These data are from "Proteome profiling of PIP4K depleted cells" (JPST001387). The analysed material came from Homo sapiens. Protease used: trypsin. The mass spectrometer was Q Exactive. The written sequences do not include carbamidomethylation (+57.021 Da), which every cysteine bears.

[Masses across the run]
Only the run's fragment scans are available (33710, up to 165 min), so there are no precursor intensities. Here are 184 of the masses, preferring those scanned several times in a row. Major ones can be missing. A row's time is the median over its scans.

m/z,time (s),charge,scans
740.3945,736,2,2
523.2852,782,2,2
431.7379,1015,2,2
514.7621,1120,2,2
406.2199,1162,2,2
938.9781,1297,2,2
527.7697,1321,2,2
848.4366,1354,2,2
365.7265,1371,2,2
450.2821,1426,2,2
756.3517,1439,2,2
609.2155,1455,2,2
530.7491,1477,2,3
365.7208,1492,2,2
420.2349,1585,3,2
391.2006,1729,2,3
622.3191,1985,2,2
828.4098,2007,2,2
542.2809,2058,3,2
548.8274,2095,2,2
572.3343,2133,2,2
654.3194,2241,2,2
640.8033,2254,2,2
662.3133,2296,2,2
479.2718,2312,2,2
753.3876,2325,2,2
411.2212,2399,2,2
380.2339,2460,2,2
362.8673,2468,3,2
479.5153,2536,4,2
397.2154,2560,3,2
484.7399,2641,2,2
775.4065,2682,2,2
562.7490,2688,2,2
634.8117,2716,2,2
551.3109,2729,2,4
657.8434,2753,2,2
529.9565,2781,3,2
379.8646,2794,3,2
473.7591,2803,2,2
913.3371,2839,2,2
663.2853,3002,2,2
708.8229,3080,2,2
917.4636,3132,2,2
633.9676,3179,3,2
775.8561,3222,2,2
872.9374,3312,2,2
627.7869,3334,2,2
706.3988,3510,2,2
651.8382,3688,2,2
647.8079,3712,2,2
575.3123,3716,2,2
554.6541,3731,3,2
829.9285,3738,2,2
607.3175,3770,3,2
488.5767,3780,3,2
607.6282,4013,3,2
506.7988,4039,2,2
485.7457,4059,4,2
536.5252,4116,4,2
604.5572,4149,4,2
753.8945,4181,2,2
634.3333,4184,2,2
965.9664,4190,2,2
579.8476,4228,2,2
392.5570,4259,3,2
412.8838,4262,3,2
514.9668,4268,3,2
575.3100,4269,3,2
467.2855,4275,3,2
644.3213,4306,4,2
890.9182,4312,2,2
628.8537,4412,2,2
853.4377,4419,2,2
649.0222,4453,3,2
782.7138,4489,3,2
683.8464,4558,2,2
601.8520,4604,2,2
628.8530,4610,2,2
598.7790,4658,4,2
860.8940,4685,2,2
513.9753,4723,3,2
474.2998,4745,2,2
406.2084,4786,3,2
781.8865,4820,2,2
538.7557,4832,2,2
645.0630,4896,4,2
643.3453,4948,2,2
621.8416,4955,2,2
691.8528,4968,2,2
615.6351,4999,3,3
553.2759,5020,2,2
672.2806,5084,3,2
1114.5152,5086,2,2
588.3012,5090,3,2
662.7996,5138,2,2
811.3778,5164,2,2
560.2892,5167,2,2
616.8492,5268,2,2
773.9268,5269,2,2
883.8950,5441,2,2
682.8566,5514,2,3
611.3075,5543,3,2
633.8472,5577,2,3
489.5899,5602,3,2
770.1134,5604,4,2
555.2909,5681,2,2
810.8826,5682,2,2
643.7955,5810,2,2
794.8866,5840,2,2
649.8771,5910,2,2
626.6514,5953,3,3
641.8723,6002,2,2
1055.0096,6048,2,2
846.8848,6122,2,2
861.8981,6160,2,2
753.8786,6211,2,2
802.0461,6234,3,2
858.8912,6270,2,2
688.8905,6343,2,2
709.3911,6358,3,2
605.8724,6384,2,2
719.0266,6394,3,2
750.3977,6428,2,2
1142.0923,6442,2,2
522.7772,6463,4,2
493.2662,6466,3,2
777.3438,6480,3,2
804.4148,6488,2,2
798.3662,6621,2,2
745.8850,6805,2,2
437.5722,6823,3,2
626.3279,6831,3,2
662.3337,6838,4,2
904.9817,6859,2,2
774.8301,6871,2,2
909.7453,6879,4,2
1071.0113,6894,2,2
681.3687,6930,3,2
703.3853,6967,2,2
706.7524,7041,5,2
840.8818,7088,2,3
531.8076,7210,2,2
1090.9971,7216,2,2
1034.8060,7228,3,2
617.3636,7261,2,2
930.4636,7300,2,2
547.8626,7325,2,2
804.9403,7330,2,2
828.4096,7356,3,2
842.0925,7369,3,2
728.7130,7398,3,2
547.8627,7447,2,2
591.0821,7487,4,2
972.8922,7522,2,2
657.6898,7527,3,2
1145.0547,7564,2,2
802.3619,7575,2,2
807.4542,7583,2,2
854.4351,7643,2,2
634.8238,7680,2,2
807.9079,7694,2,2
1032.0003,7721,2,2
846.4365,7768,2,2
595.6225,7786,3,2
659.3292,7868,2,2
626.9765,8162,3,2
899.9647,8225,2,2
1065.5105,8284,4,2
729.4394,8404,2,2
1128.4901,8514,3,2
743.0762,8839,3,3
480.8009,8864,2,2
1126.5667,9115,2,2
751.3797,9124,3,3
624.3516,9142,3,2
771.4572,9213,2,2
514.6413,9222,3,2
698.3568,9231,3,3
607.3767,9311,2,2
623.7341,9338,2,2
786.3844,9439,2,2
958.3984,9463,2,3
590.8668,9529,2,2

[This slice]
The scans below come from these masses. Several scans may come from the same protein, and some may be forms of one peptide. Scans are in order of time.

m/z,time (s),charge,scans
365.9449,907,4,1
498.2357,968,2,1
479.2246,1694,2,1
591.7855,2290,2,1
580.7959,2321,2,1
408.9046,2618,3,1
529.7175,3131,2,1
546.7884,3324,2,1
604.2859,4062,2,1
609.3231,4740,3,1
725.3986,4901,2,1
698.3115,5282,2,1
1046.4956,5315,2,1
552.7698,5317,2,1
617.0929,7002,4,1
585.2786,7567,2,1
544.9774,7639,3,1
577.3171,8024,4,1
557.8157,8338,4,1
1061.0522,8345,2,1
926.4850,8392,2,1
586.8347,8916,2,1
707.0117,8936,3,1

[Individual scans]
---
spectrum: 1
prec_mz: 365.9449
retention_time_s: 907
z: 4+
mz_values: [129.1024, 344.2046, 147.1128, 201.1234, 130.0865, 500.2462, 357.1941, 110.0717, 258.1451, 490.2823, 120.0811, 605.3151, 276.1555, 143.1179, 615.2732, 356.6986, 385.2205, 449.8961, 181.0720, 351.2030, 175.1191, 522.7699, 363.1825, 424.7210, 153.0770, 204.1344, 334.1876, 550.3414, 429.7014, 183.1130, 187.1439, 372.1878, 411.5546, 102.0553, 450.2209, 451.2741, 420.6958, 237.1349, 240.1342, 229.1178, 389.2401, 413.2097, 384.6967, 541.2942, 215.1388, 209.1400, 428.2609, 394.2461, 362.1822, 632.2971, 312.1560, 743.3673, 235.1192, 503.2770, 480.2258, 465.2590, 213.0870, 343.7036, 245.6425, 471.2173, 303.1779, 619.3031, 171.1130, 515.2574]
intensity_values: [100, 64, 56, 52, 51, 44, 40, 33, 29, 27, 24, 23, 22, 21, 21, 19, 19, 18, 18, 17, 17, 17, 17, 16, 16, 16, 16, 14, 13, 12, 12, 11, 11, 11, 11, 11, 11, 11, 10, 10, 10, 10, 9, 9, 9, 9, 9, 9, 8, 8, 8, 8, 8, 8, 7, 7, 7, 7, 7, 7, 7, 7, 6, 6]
Possible identities:
1. LDLRDDKDTIEK: 99%
From: Ras-related C3 botulinum toxin substrate 1 (RAC1, P63000) (or a close relative)
Peak labels:
  102.0553 imm E
  129.1024 y1-H2O
  130.0865 y1-NH3
  147.1128 y1
  201.1234 a2
  229.1178 b2
  237.1349 y4-NH3(2+)
  258.1451 y2-H2O
  276.1555 y2
  385.2205 int DLR
  389.2401 y3
  411.5546 y10(3+)
  424.7210 y7(2+)
  449.8961 y11(3+)
  490.2823 y4
  500.2462 int DLRD
  515.2574 int RDDK
  605.3151 y5

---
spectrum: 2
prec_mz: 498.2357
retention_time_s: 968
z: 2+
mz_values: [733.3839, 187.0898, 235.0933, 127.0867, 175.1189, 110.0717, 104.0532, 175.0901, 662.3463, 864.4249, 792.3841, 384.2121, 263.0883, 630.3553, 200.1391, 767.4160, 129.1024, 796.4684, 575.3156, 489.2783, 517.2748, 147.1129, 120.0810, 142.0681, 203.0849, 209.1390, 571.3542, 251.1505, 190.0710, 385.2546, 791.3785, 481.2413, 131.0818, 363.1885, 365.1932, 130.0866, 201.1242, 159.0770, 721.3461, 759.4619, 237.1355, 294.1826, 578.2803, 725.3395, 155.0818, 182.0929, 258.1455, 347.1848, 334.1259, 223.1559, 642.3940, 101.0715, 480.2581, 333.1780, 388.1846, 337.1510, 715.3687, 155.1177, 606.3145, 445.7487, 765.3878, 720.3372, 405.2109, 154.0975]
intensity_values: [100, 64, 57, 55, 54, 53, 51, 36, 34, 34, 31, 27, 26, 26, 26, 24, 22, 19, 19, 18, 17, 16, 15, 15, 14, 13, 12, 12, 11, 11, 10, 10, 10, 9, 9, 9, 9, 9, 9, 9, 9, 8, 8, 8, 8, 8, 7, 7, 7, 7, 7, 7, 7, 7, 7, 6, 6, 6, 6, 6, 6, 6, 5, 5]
Possible identities:
1. MMASGLTER: 99%
From: ATP-binding cassette sub-family F member 2 (ABCF2, Q9UG63)
Peak labels:
  104.0532 imm M
  175.1189 y1
  235.0933 a2
  258.1455 int SGL
  263.0883 b2
  334.1259 b3
  388.1846 y3-NH3
  405.2109 y3
  575.3156 y5
  662.3463 y6
  715.3687 y7-H2O
  733.3839 y7
  864.4249 y8
Probably mixed in: NIHLNLDR (2+, m/z 497.78): b3 365.1932, y4 517.2748, y5 630.3553, y6 767.4160

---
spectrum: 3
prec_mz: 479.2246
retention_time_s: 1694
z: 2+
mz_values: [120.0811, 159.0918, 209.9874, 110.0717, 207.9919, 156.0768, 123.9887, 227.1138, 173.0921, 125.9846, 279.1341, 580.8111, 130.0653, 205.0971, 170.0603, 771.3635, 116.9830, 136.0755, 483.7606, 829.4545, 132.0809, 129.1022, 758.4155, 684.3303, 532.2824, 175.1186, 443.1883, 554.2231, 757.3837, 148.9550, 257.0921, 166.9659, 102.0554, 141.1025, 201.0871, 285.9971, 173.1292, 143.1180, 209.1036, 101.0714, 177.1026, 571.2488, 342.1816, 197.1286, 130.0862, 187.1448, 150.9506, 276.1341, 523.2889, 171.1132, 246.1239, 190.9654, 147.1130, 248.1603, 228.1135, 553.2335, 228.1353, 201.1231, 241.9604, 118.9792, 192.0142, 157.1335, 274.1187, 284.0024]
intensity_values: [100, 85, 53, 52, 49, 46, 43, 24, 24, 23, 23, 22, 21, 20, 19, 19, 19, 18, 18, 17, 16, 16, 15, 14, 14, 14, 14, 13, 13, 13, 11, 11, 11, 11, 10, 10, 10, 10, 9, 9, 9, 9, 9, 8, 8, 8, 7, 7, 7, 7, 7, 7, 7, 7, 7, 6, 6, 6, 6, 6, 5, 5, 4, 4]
Possible identities:
1. WSLQSEAH: 99%
From: Fascin (FSCN1, Q16658)
Peak labels:
  101.0714 imm Q
  102.0554 imm E
  110.0717 imm H
  156.0768 y1
  159.0918 imm W
  209.1036 y2-H2O
  227.1138 y2
  246.1239 a2
  274.1187 b2
  443.1883 y4
  553.2335 y5-H2O
  554.2231 y5-NH3
  571.2488 y5
  684.3303 y6
  771.3635 y7

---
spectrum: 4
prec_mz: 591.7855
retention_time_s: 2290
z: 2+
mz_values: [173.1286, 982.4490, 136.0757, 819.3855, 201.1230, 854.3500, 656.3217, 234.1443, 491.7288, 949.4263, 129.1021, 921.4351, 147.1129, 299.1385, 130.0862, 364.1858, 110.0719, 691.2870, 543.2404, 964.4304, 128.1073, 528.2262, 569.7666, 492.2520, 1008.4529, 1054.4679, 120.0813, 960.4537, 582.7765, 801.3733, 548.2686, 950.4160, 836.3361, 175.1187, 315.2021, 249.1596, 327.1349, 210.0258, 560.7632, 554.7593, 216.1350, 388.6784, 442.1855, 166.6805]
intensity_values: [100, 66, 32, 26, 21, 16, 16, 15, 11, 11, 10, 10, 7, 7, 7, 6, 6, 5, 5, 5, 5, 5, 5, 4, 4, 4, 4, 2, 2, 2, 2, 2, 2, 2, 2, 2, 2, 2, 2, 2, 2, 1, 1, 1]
Possible identities:
1. SIYYITGESK + a sodium ion in place of a proton (+21.982 Da) (site open): 90%
From: Heat shock protein HSP 90-beta (HSP90AB1, P08238) (or a close relative)
Peak labels:
  129.1021 y1-H2O
  130.0862 y1-NH3
  136.0757 imm Y
  147.1129 y1
  173.1286 a2
  201.1230 b2
  216.1350 y2-H2O
  234.1443 y2
  299.1385 int YY-CO
  327.1349 int YY
  364.1858 b3
  442.1855 y4
  491.7288 y8(2+)
  543.2404 y5
  548.2686 y9(2+)
  582.7765 parent-H2O(2+)
  656.3217 y6
  801.3733 y7-H2O
  819.3855 y7
  921.4351 a8
  949.4263 b8
  964.4304 y8-H2O
  982.4490 y8

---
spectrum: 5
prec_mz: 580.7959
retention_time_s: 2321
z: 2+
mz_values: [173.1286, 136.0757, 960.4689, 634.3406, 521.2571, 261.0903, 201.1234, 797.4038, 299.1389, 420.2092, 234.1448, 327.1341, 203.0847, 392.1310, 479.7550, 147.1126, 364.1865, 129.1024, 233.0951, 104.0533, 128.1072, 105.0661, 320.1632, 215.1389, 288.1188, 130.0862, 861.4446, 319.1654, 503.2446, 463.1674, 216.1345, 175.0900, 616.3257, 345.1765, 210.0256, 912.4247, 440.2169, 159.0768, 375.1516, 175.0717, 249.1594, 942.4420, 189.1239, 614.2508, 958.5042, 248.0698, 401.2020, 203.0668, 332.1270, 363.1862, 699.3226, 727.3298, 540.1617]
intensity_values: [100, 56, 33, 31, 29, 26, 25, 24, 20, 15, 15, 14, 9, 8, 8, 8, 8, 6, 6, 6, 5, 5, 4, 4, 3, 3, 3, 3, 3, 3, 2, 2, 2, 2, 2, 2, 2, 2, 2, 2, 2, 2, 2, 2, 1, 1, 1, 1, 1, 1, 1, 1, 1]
Against scan 4, the neutral mass is about 21.98 Da lighter. Shared peaks include scan 4's b2, b3, y1 and y2. Shifted by that mass: scan 4's y4 to 420.2092, y5 to 521.2571, y6 to 634.3406, y7 to 797.4038, y8 to 960.4689.
Possible identities:
1. SIYYITGESK: 99%
From: Heat shock protein HSP 90-beta (HSP90AB1, P08238) (or a close relative)
Peak labels:
  129.1024 y1-H2O
  130.0862 y1-NH3
  136.0757 imm Y
  147.1126 y1
  159.0768 int TG
  173.1286 a2
  201.1234 b2
  215.1389 int IT
  216.1345 y2-H2O
  234.1448 y2
  288.1188 int TGE
  299.1389 int YY-CO
  327.1341 int YY
  345.1765 y3-H2O
  363.1862 y3
  364.1865 b3
  375.1516 int TGES
  401.2020 int ITGE
  420.2092 y4
  440.2169 int IYY
  503.2446 y5-H2O
  521.2571 y5
  616.3257 y6-H2O
  634.3406 y6
  797.4038 y7
  960.4689 y8

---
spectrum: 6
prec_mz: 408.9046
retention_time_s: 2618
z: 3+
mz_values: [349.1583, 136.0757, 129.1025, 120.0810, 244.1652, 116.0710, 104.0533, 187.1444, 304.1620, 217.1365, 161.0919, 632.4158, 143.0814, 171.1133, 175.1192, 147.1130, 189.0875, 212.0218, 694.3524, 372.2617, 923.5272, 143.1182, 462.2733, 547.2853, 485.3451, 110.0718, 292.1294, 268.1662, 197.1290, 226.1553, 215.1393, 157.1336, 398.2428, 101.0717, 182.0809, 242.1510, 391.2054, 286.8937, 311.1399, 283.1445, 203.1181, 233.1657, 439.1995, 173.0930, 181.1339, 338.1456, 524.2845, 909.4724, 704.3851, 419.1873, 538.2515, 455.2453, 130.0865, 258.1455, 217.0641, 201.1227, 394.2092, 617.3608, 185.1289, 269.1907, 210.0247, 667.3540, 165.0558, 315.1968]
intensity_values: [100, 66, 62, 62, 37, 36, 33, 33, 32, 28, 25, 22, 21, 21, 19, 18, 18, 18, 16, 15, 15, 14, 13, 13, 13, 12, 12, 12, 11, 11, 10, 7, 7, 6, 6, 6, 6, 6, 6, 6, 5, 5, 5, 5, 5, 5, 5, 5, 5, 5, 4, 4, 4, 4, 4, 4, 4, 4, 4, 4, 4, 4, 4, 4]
Possible identities:
1. STIGAYFLKPK: 99%
From: WD repeat-containing protein 36 (WDR36, Q8NI36)
Peak labels:
  120.0810 imm F
  129.1025 y1-H2O
  130.0865 y1-NH3
  136.0757 imm Y
  147.1130 y1
  161.0919 a2
  189.0875 b2
  226.1553 y2-H2O
  242.1510 int IGA
  244.1652 y2
  292.1294 int GAY
  372.2617 y3
  398.2428 y6(2+)
  439.1995 int GAYF
  462.2733 y8(2+)
  485.3451 y4
  632.4158 y5
  923.5272 y8

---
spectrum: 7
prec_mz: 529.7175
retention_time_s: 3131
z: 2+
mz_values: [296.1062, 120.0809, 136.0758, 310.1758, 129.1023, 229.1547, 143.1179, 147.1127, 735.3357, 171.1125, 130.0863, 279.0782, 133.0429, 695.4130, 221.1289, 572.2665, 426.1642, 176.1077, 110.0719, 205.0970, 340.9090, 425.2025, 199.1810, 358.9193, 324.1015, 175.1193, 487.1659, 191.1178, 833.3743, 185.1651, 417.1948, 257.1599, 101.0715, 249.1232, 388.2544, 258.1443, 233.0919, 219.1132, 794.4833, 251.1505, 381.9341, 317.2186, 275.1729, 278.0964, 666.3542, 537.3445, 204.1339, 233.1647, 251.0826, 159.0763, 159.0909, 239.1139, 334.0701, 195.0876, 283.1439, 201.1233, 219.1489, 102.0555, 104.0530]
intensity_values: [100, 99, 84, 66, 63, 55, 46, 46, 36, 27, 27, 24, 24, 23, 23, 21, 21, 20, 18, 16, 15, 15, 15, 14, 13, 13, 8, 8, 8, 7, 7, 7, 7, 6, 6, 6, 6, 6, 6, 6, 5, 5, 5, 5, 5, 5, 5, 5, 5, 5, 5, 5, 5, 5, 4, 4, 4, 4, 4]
Possible identities:
1. CYYFDYK: 99%
From: 26S proteasome non-ATPase regulatory subunit 8 (PSMD8, P48556)
Peak labels:
  120.0809 imm F
  129.1023 y1-H2O
  130.0863 y1-NH3
  133.0429 a1
  136.0758 imm Y
  147.1127 y1
  296.1062 a2
  310.1758 y2
  324.1015 b2
  425.2025 y3
  426.1642 int YFD
  487.1659 b3
  572.2665 y4
  735.3357 y5

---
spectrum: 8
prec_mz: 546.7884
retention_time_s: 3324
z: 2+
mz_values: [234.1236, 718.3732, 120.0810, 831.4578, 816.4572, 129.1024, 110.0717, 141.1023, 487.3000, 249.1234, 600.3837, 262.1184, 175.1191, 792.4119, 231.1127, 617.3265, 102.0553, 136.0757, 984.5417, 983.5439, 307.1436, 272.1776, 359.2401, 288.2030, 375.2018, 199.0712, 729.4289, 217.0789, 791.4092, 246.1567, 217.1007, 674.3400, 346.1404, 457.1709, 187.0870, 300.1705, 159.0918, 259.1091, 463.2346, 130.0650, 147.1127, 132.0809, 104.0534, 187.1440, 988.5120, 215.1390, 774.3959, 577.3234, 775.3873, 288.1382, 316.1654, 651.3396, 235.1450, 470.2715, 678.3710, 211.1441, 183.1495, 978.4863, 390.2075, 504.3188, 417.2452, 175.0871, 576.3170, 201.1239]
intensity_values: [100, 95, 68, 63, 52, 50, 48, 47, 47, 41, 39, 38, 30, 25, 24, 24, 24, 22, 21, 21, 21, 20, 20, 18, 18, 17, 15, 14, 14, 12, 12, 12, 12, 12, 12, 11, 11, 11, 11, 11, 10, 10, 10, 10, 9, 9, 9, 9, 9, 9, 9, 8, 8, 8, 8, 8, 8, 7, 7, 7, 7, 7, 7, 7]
Possible identities:
1. EFSEIQLAR: 85%
Peak labels:
  102.0553 a1
  120.0810 imm F
  175.1191 y1
  246.1567 y2
  249.1234 a2
  259.1091 b2-H2O
  346.1404 b3-H2O
  359.2401 y3
  470.2715 y4-NH3
  487.3000 y4
  600.3837 y5
  729.4289 y6
  816.4572 y7

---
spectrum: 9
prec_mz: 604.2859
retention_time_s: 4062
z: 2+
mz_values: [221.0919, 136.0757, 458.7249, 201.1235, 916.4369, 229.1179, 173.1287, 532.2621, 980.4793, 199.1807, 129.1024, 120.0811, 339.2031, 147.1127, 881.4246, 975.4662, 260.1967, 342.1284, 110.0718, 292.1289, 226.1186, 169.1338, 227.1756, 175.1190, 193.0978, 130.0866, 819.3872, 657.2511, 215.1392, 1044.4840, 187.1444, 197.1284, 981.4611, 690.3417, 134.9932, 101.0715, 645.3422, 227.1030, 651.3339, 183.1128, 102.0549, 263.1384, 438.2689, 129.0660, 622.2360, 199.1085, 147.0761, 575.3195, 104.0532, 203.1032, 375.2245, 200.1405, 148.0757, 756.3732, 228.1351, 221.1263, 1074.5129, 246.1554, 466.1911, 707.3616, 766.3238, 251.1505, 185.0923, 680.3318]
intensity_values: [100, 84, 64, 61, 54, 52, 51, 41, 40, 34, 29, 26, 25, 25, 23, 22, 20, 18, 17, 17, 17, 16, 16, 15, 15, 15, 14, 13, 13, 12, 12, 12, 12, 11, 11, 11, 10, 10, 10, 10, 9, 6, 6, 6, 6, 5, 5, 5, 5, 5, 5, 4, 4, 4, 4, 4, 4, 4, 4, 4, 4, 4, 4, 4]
Possible identities:
1. YGAPEDWELK: 99%
From: Tubulin-specific chaperone E (TBCE, Q15813)
Peak labels:
  102.0549 imm E
  129.1024 y1-H2O
  130.0866 y1-NH3
  136.0757 imm Y
  147.1127 y1
  193.0978 a2
  221.0919 b2
  226.1186 int GAP
  260.1967 y2
  292.1289 b3
  342.1284 int PED
  458.7249 y7(2+)
  575.3195 y4
  657.2511 int PEDWE
  690.3417 y5
  819.3872 y6
  916.4369 y7

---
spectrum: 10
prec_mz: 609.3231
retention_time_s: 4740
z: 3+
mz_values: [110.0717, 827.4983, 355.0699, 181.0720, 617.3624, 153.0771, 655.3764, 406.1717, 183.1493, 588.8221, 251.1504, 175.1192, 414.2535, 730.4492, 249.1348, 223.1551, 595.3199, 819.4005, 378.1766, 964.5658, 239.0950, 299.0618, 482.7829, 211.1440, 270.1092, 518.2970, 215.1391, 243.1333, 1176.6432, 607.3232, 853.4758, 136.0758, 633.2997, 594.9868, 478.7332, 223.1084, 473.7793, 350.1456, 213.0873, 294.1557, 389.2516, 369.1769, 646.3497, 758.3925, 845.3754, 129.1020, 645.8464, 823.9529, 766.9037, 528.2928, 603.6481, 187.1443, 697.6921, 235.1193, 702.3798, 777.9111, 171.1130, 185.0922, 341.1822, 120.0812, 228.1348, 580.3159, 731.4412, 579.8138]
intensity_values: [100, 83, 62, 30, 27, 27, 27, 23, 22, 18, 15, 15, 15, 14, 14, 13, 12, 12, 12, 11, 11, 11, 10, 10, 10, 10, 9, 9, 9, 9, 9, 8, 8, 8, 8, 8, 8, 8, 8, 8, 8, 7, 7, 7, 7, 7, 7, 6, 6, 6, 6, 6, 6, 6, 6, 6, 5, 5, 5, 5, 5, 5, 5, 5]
Possible identities:
1. [+43.0058]-HLEINPDHPIVETLR: 90%
From: Heat shock protein HSP 90-beta (HSP90AB1, P08238)
Peak labels:
  110.0717 imm H
  153.0771 a1
  175.1192 y1
  181.0720 b1
  183.1493 int PI-CO
  185.0922 int PD-CO
  187.1443 int TL-CO
  211.1440 int PI
  213.0873 int PD
  215.1391 int TL
  228.1348 int IN
  235.1193 int HP
  243.1333 int LE
  294.1557 b2
  350.1456 int PDH
  389.2516 y3
  414.2535 y7(2+)
  473.7793 y8-H2O(2+)
  482.7829 y8(2+)
  518.2970 y4
  579.8138 y10-H2O(2+)
  580.3159 y10-NH3(2+)
  588.8221 y10(2+)
  603.6481 parent-NH3(3+)
  617.3624 y5
  633.2997 b5-NH3
  645.8464 y11(2+)
  646.3497 y11(2+) 13C
  702.3798 y12(2+)
  730.4492 y6
  758.3925 y13-NH3(2+)
  766.9037 y13(2+)
  827.4983 y7
  845.3754 b7-NH3
  964.5658 y8
  1176.6432 y10

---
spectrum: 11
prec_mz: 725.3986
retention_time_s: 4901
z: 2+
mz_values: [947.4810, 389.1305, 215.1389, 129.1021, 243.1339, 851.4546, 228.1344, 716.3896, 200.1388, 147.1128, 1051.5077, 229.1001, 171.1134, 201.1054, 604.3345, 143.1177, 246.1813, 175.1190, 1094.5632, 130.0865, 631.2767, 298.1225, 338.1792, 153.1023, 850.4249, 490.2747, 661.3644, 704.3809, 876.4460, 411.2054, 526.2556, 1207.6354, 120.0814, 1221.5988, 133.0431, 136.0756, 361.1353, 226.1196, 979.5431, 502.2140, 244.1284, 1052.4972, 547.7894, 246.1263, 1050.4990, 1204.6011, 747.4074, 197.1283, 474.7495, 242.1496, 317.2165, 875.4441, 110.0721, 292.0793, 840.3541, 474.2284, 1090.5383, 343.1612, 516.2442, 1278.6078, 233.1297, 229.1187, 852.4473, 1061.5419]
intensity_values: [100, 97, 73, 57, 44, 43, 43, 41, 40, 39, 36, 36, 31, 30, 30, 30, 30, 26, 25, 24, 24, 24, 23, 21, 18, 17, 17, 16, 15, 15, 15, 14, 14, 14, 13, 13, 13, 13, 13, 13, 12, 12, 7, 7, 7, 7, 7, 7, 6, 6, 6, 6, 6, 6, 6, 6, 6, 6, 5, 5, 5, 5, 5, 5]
Possible identities:
1. EILDKFTEEVVK: 99%
From: 4-trimethylaminobutyraldehyde dehydrogenase (ALDH9A1, P49189)
Peak labels:
  120.0814 imm F
  129.1021 y1-H2O
  130.0865 y1-NH3
  147.1128 y1
  215.1389 a2
  243.1339 b2
  246.1813 y2
  490.2747 y8(2+)
  547.7894 y9(2+)
  604.3345 y10(2+)
  704.3809 y6
  716.3896 parent-H2O(2+)
  851.4546 y7
  979.5431 y8
  1094.5632 y9
  1204.6011 b10

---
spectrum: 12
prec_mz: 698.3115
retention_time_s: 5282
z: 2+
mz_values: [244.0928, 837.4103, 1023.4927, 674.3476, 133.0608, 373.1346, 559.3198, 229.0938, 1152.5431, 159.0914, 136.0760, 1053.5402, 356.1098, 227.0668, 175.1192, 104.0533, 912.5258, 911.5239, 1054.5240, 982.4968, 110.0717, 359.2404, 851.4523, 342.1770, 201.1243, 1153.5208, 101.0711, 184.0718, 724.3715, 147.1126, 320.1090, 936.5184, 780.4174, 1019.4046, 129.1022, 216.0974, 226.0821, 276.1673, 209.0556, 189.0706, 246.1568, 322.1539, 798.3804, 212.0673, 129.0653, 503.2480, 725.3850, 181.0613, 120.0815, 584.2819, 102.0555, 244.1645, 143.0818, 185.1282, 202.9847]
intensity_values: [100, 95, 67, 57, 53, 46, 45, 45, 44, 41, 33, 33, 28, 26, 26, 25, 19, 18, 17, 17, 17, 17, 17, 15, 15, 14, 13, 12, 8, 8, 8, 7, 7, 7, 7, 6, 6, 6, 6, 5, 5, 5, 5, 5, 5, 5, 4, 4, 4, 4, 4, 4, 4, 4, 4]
Possible identities:
1. DQEWYDAEIAR: 99%
From: Coiled-coil domain-containing protein 50 (CCDC50, Q8IVM0)
Peak labels:
  101.0711 imm Q
  102.0555 imm E
  136.0760 imm Y
  159.0914 imm W
  175.1192 y1
  185.1282 int IA
  216.0974 a2
  226.0821 b2-H2O
  227.0668 b2-NH3
  244.0928 b2
  246.1568 y2
  356.1098 b3-NH3
  359.2404 y3
  373.1346 b3
  503.2480 y8-H2O(2+)
  559.3198 y5
  674.3476 y6
  837.4103 y7
  1023.4927 y8
  1152.5431 y9

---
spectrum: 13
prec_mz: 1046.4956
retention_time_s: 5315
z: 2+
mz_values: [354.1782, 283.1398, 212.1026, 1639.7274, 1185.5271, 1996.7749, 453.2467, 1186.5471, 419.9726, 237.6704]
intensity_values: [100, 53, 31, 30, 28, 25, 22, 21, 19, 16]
Possible identities:
1. PNAAVPDEIPPLEGDEDASR: 90%
From: Heat shock protein HSP 90-beta (HSP90AB1, P08238)
Peak labels:
  212.1026 b2
  283.1398 b3
  354.1782 b4
  453.2467 b5
  1185.5271 y11
  1639.7274 y15

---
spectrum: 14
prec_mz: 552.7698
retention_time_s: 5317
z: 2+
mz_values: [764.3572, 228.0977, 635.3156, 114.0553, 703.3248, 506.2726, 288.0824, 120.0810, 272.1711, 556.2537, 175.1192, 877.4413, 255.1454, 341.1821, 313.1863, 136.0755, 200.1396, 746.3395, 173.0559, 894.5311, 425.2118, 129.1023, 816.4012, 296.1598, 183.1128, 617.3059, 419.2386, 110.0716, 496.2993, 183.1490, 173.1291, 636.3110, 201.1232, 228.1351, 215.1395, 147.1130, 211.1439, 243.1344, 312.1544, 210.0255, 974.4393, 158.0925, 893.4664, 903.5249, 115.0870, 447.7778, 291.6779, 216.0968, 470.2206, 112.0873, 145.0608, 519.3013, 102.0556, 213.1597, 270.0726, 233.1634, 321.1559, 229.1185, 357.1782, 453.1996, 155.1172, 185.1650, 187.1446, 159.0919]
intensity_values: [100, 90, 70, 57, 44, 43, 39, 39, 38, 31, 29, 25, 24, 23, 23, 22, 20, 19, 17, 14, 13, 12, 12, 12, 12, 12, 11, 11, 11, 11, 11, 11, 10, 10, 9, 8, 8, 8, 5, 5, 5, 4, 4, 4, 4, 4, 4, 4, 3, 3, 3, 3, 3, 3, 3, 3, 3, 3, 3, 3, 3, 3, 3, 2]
Possible identities:
1. [+42.0106]-ANLEESFPR: 99%
From: Protein RRP5 homolog (PDCD11, Q14690)
Peak labels:
  102.0556 imm E
  112.0873 imm R-NH3
  114.0553 b1
  120.0810 imm F
  158.0925 y1-NH3
  175.1192 y1
  200.1396 int NL-CO
  215.1395 int LE-CO
  228.0977 b2
  228.1351 int NL
  243.1344 int LE
  255.1454 y2-NH3
  272.1711 y2
  313.1863 a3
  341.1821 b3
  357.1782 int NLE
  419.2386 y3
  453.1996 b4-NH3
  470.2206 b4
  506.2726 y4
  617.3059 y5-H2O
  635.3156 y5
  746.3395 y6-H2O
  764.3572 y6
  877.4413 y7

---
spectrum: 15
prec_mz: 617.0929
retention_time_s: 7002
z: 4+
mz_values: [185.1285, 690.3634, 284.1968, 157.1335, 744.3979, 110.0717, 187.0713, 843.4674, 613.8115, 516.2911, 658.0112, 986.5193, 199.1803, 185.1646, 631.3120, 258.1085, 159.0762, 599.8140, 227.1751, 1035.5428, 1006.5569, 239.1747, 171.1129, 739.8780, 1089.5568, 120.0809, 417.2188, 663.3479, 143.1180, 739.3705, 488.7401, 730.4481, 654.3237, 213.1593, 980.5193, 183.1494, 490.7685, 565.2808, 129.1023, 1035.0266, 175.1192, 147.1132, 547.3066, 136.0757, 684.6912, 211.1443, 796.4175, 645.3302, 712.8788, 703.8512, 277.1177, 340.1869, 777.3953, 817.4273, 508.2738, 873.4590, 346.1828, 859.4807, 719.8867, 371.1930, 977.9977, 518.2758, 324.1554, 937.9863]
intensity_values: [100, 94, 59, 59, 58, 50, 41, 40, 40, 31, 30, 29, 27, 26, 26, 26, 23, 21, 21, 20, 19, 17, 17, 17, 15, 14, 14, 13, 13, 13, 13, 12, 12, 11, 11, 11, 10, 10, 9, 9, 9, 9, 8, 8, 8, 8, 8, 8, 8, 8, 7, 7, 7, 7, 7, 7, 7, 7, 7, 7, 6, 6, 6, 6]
Possible identities:
1. LAVLPPELAHTTELHVLDVAGNR: 99%
From: Protein scribble homolog (SCRIB, Q14160)
Peak labels:
  110.0717 imm H
  143.1180 int AV-CO
  157.1335 a2
  171.1129 int AV
  175.1192 y1
  183.1494 int LP-CO
  185.1285 b2
  185.1646 int VL-CO
  211.1443 int LP
  213.1593 int VL
  284.1968 b3
  324.1554 int PPE
  340.1869 int PEL
  346.1828 y3
  417.2188 y4
  490.7685 y9(2+)
  508.2738 int PPELA
  516.2911 y5
  547.3066 y10(2+)
  631.3120 y6
  645.3302 int PPELAH
  658.0112 y18(3+)
  690.3634 y19(3+)
  712.8788 y13(2+)
  744.3979 y7
  843.4674 y8
  873.4590 y16(2+)
  937.9863 y17(2+)
  977.9977 y18-NH3(2+)
  980.5193 y9
  986.5193 y18(2+)
  1035.0266 y19(2+)

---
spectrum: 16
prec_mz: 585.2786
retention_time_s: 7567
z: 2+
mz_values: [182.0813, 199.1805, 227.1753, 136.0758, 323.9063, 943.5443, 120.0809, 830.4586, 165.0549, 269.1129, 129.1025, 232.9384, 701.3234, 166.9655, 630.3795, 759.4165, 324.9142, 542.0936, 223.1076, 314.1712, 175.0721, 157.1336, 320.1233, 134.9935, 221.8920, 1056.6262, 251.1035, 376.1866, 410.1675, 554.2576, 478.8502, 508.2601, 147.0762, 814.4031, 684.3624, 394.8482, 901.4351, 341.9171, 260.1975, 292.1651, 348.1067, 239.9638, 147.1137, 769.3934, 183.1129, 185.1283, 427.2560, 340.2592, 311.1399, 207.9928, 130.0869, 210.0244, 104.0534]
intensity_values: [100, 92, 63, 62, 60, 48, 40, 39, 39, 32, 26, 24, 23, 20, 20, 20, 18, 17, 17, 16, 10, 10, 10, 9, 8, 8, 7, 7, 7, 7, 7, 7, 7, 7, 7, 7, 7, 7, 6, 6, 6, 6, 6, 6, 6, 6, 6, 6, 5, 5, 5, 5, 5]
Possible identities:
1. KYFDFLSSY: 99%
From: Ornithine aminotransferase, mitochondrial (OAT, P04181)
Peak labels:
  120.0809 imm F
  136.0758 imm Y
  182.0813 y1
  251.1035 y2-H2O
  269.1129 y2
  292.1651 b2
  376.1866 int DFL
  410.1675 int FDF
  554.2576 b4
  701.3234 b5
  814.4031 b6
  901.4351 b7

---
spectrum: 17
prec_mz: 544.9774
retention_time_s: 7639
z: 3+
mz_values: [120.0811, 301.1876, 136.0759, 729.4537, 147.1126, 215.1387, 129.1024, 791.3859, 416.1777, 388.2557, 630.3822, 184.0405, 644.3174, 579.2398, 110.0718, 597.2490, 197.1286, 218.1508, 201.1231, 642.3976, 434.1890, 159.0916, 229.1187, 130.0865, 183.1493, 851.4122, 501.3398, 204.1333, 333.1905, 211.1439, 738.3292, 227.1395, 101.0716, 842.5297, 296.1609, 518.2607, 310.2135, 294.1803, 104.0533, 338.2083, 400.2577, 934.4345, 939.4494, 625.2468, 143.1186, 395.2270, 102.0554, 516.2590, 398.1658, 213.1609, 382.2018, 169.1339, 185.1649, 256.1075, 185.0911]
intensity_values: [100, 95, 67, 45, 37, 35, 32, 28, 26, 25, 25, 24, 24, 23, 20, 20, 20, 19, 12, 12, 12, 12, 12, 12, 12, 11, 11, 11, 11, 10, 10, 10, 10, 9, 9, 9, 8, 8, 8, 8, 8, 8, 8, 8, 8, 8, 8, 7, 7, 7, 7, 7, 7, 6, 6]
Possible identities:
1. KNICQFLVEIGLAK: 99%
From: Eukaryotic translation initiation factor 1 (EIF1, P41567)
Peak labels:
  101.0716 imm Q
  102.0554 imm E
  120.0811 imm F
  129.1024 y1-H2O
  130.0865 y1-NH3
  147.1126 y1
  201.1231 y2-NH3
  218.1508 y2
  388.2557 y4
  501.3398 y5
  516.2590 b4
  630.3822 y6
  644.3174 b5
  729.4537 y7
  791.3859 b6
  842.5297 y8

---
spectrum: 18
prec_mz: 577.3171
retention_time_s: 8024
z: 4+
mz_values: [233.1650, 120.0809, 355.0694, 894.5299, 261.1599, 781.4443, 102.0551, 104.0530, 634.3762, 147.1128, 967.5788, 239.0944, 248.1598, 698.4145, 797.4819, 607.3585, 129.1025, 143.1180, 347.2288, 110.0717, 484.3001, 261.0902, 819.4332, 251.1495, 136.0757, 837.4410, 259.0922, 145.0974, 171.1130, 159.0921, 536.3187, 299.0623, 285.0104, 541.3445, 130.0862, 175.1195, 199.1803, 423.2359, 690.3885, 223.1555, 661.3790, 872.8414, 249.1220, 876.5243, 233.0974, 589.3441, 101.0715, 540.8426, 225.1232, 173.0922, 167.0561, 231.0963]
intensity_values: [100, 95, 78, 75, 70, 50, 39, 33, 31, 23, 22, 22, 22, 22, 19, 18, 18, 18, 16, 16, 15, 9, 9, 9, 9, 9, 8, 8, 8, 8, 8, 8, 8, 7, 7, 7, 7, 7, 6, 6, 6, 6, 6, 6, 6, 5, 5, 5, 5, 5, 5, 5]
Possible identities:
1. TALHLATEMEELGLVTHLVTK: 99%
From: Nuclear factor NF-kappa-B p100 subunit (NFKB2, Q00653)
Peak labels:
  102.0551 imm E
  104.0530 imm M
  110.0717 imm H
  129.1025 y1-H2O
  130.0862 y1-NH3
  145.0974 a2
  147.1128 y1
  173.0922 b2
  248.1598 y2
  347.2288 y3
  423.2359 b4
  484.3001 y9(2+)
  536.3187 b5
  540.8426 y10(2+)
  589.3441 b6-H2O
  607.3585 b6
  661.3790 y12-NH3(2+)
  690.3885 b7-H2O
  698.4145 y6
  797.4819 y7
  819.4332 b8-H2O
  837.4410 b8
  967.5788 y9

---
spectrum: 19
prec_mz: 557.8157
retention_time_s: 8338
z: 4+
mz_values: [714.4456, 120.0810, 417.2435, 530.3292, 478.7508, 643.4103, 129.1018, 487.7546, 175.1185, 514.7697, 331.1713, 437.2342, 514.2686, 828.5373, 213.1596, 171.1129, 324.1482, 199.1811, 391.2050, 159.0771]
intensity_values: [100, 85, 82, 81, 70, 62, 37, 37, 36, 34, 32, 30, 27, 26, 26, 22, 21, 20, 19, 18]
Possible identities:
1. HDHAVSLLTAASPTIALLLER: 90%
From: Protein scribble homolog (SCRIB, Q14160)
Peak labels:
  159.0771 int AS
  171.1129 int AV
  175.1185 y1
  324.1482 b6(2+)
  417.2435 y3
  437.2342 b8(2+)
  478.7508 b9-H2O(2+)
  487.7546 b9(2+)
  514.2686 b10-H2O(2+)
  514.7697 b10-H2O(2+) 13C
  530.3292 y4
  643.4103 y5
  714.4456 y6

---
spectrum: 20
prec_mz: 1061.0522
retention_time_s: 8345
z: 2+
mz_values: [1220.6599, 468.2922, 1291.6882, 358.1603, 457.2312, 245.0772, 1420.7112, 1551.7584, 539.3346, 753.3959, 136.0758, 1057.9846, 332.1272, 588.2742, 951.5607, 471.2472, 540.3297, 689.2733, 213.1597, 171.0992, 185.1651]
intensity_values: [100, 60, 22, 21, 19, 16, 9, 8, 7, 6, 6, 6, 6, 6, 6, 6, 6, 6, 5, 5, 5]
Possible identities:
1. LVDELMEAPGDVEALAPPVR: 90%
From: Adhesion G protein-coupled receptor E5 (ADGRE5, P48960)
Peak labels:
  185.1651 a2
  213.1597 b2
  245.0772 int DE
  332.1272 int MEA
  358.1603 int DEL
  457.2312 b4
  468.2922 y4
  539.3346 y5
  951.5607 y9
  1220.6599 y12
  1291.6882 y13
  1551.7584 y15

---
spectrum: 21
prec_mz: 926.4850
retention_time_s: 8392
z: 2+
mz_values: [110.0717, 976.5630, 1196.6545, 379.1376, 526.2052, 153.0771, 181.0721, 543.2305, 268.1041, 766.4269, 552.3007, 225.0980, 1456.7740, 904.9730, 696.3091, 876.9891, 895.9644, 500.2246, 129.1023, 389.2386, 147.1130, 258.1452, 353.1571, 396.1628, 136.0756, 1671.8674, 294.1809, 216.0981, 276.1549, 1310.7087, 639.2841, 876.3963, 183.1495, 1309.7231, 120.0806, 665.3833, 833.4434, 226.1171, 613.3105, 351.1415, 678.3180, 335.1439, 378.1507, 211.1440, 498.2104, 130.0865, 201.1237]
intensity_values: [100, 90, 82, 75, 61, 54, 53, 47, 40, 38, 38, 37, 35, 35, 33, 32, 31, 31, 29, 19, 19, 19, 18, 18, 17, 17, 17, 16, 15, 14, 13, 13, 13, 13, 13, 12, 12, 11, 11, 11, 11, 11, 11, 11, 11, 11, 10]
Possible identities:
1. [+43.0058]-HSQFIGYPITLYLEK: 45%
2. [+43.0058]-HSQFLGYPITLYLEK: 45%
These differ only by I and L, which have the same mass.
From: Heat shock protein HSP 90-beta (HSP90AB1, P08238) (or a close relative)
Peak labels (top candidate):
  110.0717 imm H
  120.0806 imm F
  129.1023 y1-H2O
  130.0865 y1-NH3
  136.0756 imm Y
  147.1130 y1
  153.0771 a1
  181.0721 b1
  183.1495 int PI-CO
  211.1440 int PI
  216.0981 int SQ
  258.1452 y2-H2O
  268.1041 b2
  276.1549 y2
  378.1507 b3-H2O
  379.1376 b3-NH3
  389.2386 y3
  396.1628 b3
  526.2052 b4-NH3
  543.2305 b4
  552.3007 y4
  639.2841 b5-NH3
  665.3833 y5
  696.3091 b6-NH3
  766.4269 y6
  876.3963 b7
  976.5630 y8
  1196.6545 y10
  1309.7231 y11
  1671.8674 y14

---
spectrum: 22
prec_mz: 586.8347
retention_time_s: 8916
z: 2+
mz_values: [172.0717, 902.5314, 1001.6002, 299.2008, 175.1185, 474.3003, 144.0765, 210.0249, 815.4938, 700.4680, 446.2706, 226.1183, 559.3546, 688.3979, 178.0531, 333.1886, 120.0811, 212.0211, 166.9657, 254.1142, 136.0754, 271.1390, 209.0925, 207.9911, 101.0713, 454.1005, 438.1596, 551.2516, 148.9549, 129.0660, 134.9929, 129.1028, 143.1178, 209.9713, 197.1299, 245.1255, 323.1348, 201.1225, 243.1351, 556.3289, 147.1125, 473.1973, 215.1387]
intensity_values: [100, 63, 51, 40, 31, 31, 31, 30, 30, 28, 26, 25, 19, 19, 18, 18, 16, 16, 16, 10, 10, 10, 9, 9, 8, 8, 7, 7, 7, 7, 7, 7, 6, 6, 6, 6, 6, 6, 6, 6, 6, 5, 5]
Possible identities:
1. [+43.0058]-QVSDLISVLR: 85%
From: Probable ATP-dependent RNA helicase DDX5 (DDX5, P17844)
Peak labels:
  101.0713 imm Q
  144.0765 a1
  172.0717 b1
  175.1185 y1
  201.1225 int IS
  254.1142 b2-NH3
  271.1390 b2
  473.1973 b4
  474.3003 y4
  700.4680 y6
  815.4938 y7
  902.5314 y8
  1001.6002 y9

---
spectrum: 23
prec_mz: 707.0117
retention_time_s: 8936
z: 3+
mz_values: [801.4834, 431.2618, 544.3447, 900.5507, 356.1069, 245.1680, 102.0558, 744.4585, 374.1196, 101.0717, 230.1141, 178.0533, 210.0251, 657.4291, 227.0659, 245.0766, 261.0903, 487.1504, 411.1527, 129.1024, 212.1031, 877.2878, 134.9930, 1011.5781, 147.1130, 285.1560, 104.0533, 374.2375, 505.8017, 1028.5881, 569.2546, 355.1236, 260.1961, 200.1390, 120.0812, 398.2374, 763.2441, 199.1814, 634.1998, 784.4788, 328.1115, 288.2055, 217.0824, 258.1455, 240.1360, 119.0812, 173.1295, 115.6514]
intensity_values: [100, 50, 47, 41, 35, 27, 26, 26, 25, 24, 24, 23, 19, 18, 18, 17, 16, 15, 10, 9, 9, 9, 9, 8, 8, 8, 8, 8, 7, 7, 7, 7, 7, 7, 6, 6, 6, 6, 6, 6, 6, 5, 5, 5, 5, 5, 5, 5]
Possible identities:
1. EDEMEENLTQVGSILGNLK: 99%
From: Synaptosomal-associated protein 23 (SNAP23, O00161)
Peak labels:
  101.0717 imm Q
  102.0558 a1
  104.0533 imm M
  129.1024 y1-H2O
  147.1130 y1
  212.1031 int TQ-H2O
  217.0824 a2
  227.0659 b2-H2O
  230.1141 int TQ
  240.1360 int GSI-H2O
  245.0766 b2
  258.1455 int GSI
  260.1961 y2
  261.0903 int EM
  285.1560 int QVG
  356.1069 b3-H2O
  374.1196 b3
  374.2375 y3
  398.2374 int ILGN
  431.2618 y4
  487.1504 b4-H2O
  505.8017 y10-H2O(2+)
  544.3447 y5
  634.1998 b5
  657.4291 y6
  744.4585 y7
  763.2441 b6
  801.4834 y8
  877.2878 b7
  900.5507 y9
  1011.5781 y10-NH3

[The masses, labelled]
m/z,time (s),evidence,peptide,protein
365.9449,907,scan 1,LDLRDDKDTIEK,RAC1 (or a close relative)
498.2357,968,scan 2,MMASGLTER,ABCF2
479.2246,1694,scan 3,WSLQSEAH,FSCN1
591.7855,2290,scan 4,SIYYITGESK + a sodium ion in place of a proton (+21.982 Da) (site open),HSP90AB1 (or a close relative)
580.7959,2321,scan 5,SIYYITGESK,HSP90AB1 (or a close relative)
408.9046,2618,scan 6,STIGAYFLKPK,WDR36
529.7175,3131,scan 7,CYYFDYK,PSMD8
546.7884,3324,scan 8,EFSEIQLAR,-
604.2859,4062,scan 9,YGAPEDWELK,TBCE
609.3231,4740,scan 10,[+43.0058]-HLEINPDHPIVETLR,HSP90AB1
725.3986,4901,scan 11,EILDKFTEEVVK,ALDH9A1
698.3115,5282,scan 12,DQEWYDAEIAR,CCDC50
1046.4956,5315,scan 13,PNAAVPDEIPPLEGDEDASR,HSP90AB1
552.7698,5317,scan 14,[+42.0106]-ANLEESFPR,PDCD11
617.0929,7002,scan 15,LAVLPPELAHTTELHVLDVAGNR,SCRIB
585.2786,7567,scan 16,KYFDFLSSY,OAT
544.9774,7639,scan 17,KNICQFLVEIGLAK,EIF1
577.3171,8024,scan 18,TALHLATEMEELGLVTHLVTK,NFKB2
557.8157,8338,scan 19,HDHAVSLLTAASPTIALLLER,SCRIB
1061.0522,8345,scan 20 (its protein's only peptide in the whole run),LVDELMEAPGDVEALAPPVR,ADGRE5 (rests on one peptide)
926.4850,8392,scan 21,[+43.0058]-HSQFIGYPITLYLEK (I or L uncertain),HSP90AB1 (or a close relative)
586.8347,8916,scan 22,[+43.0058]-QVSDLISVLR,DDX5
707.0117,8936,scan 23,EDEMEENLTQVGSILGNLK,SNAP23

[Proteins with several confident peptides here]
- Scans 4, 5, 10, 13 and 21: 4 peptides of Heat shock protein HSP 90-beta (HSP90AB1, P08238). These scans cover residues 205-219, 482-491, 625-639 and 700-719 of its 724 residues. 2 of the peptides could also come from a close relative.
- Scans 15 and 19: 2 peptides of Protein scribble homolog (SCRIB, Q14160). These scans cover residues 347-369 and 928-948 of its 1655 residues.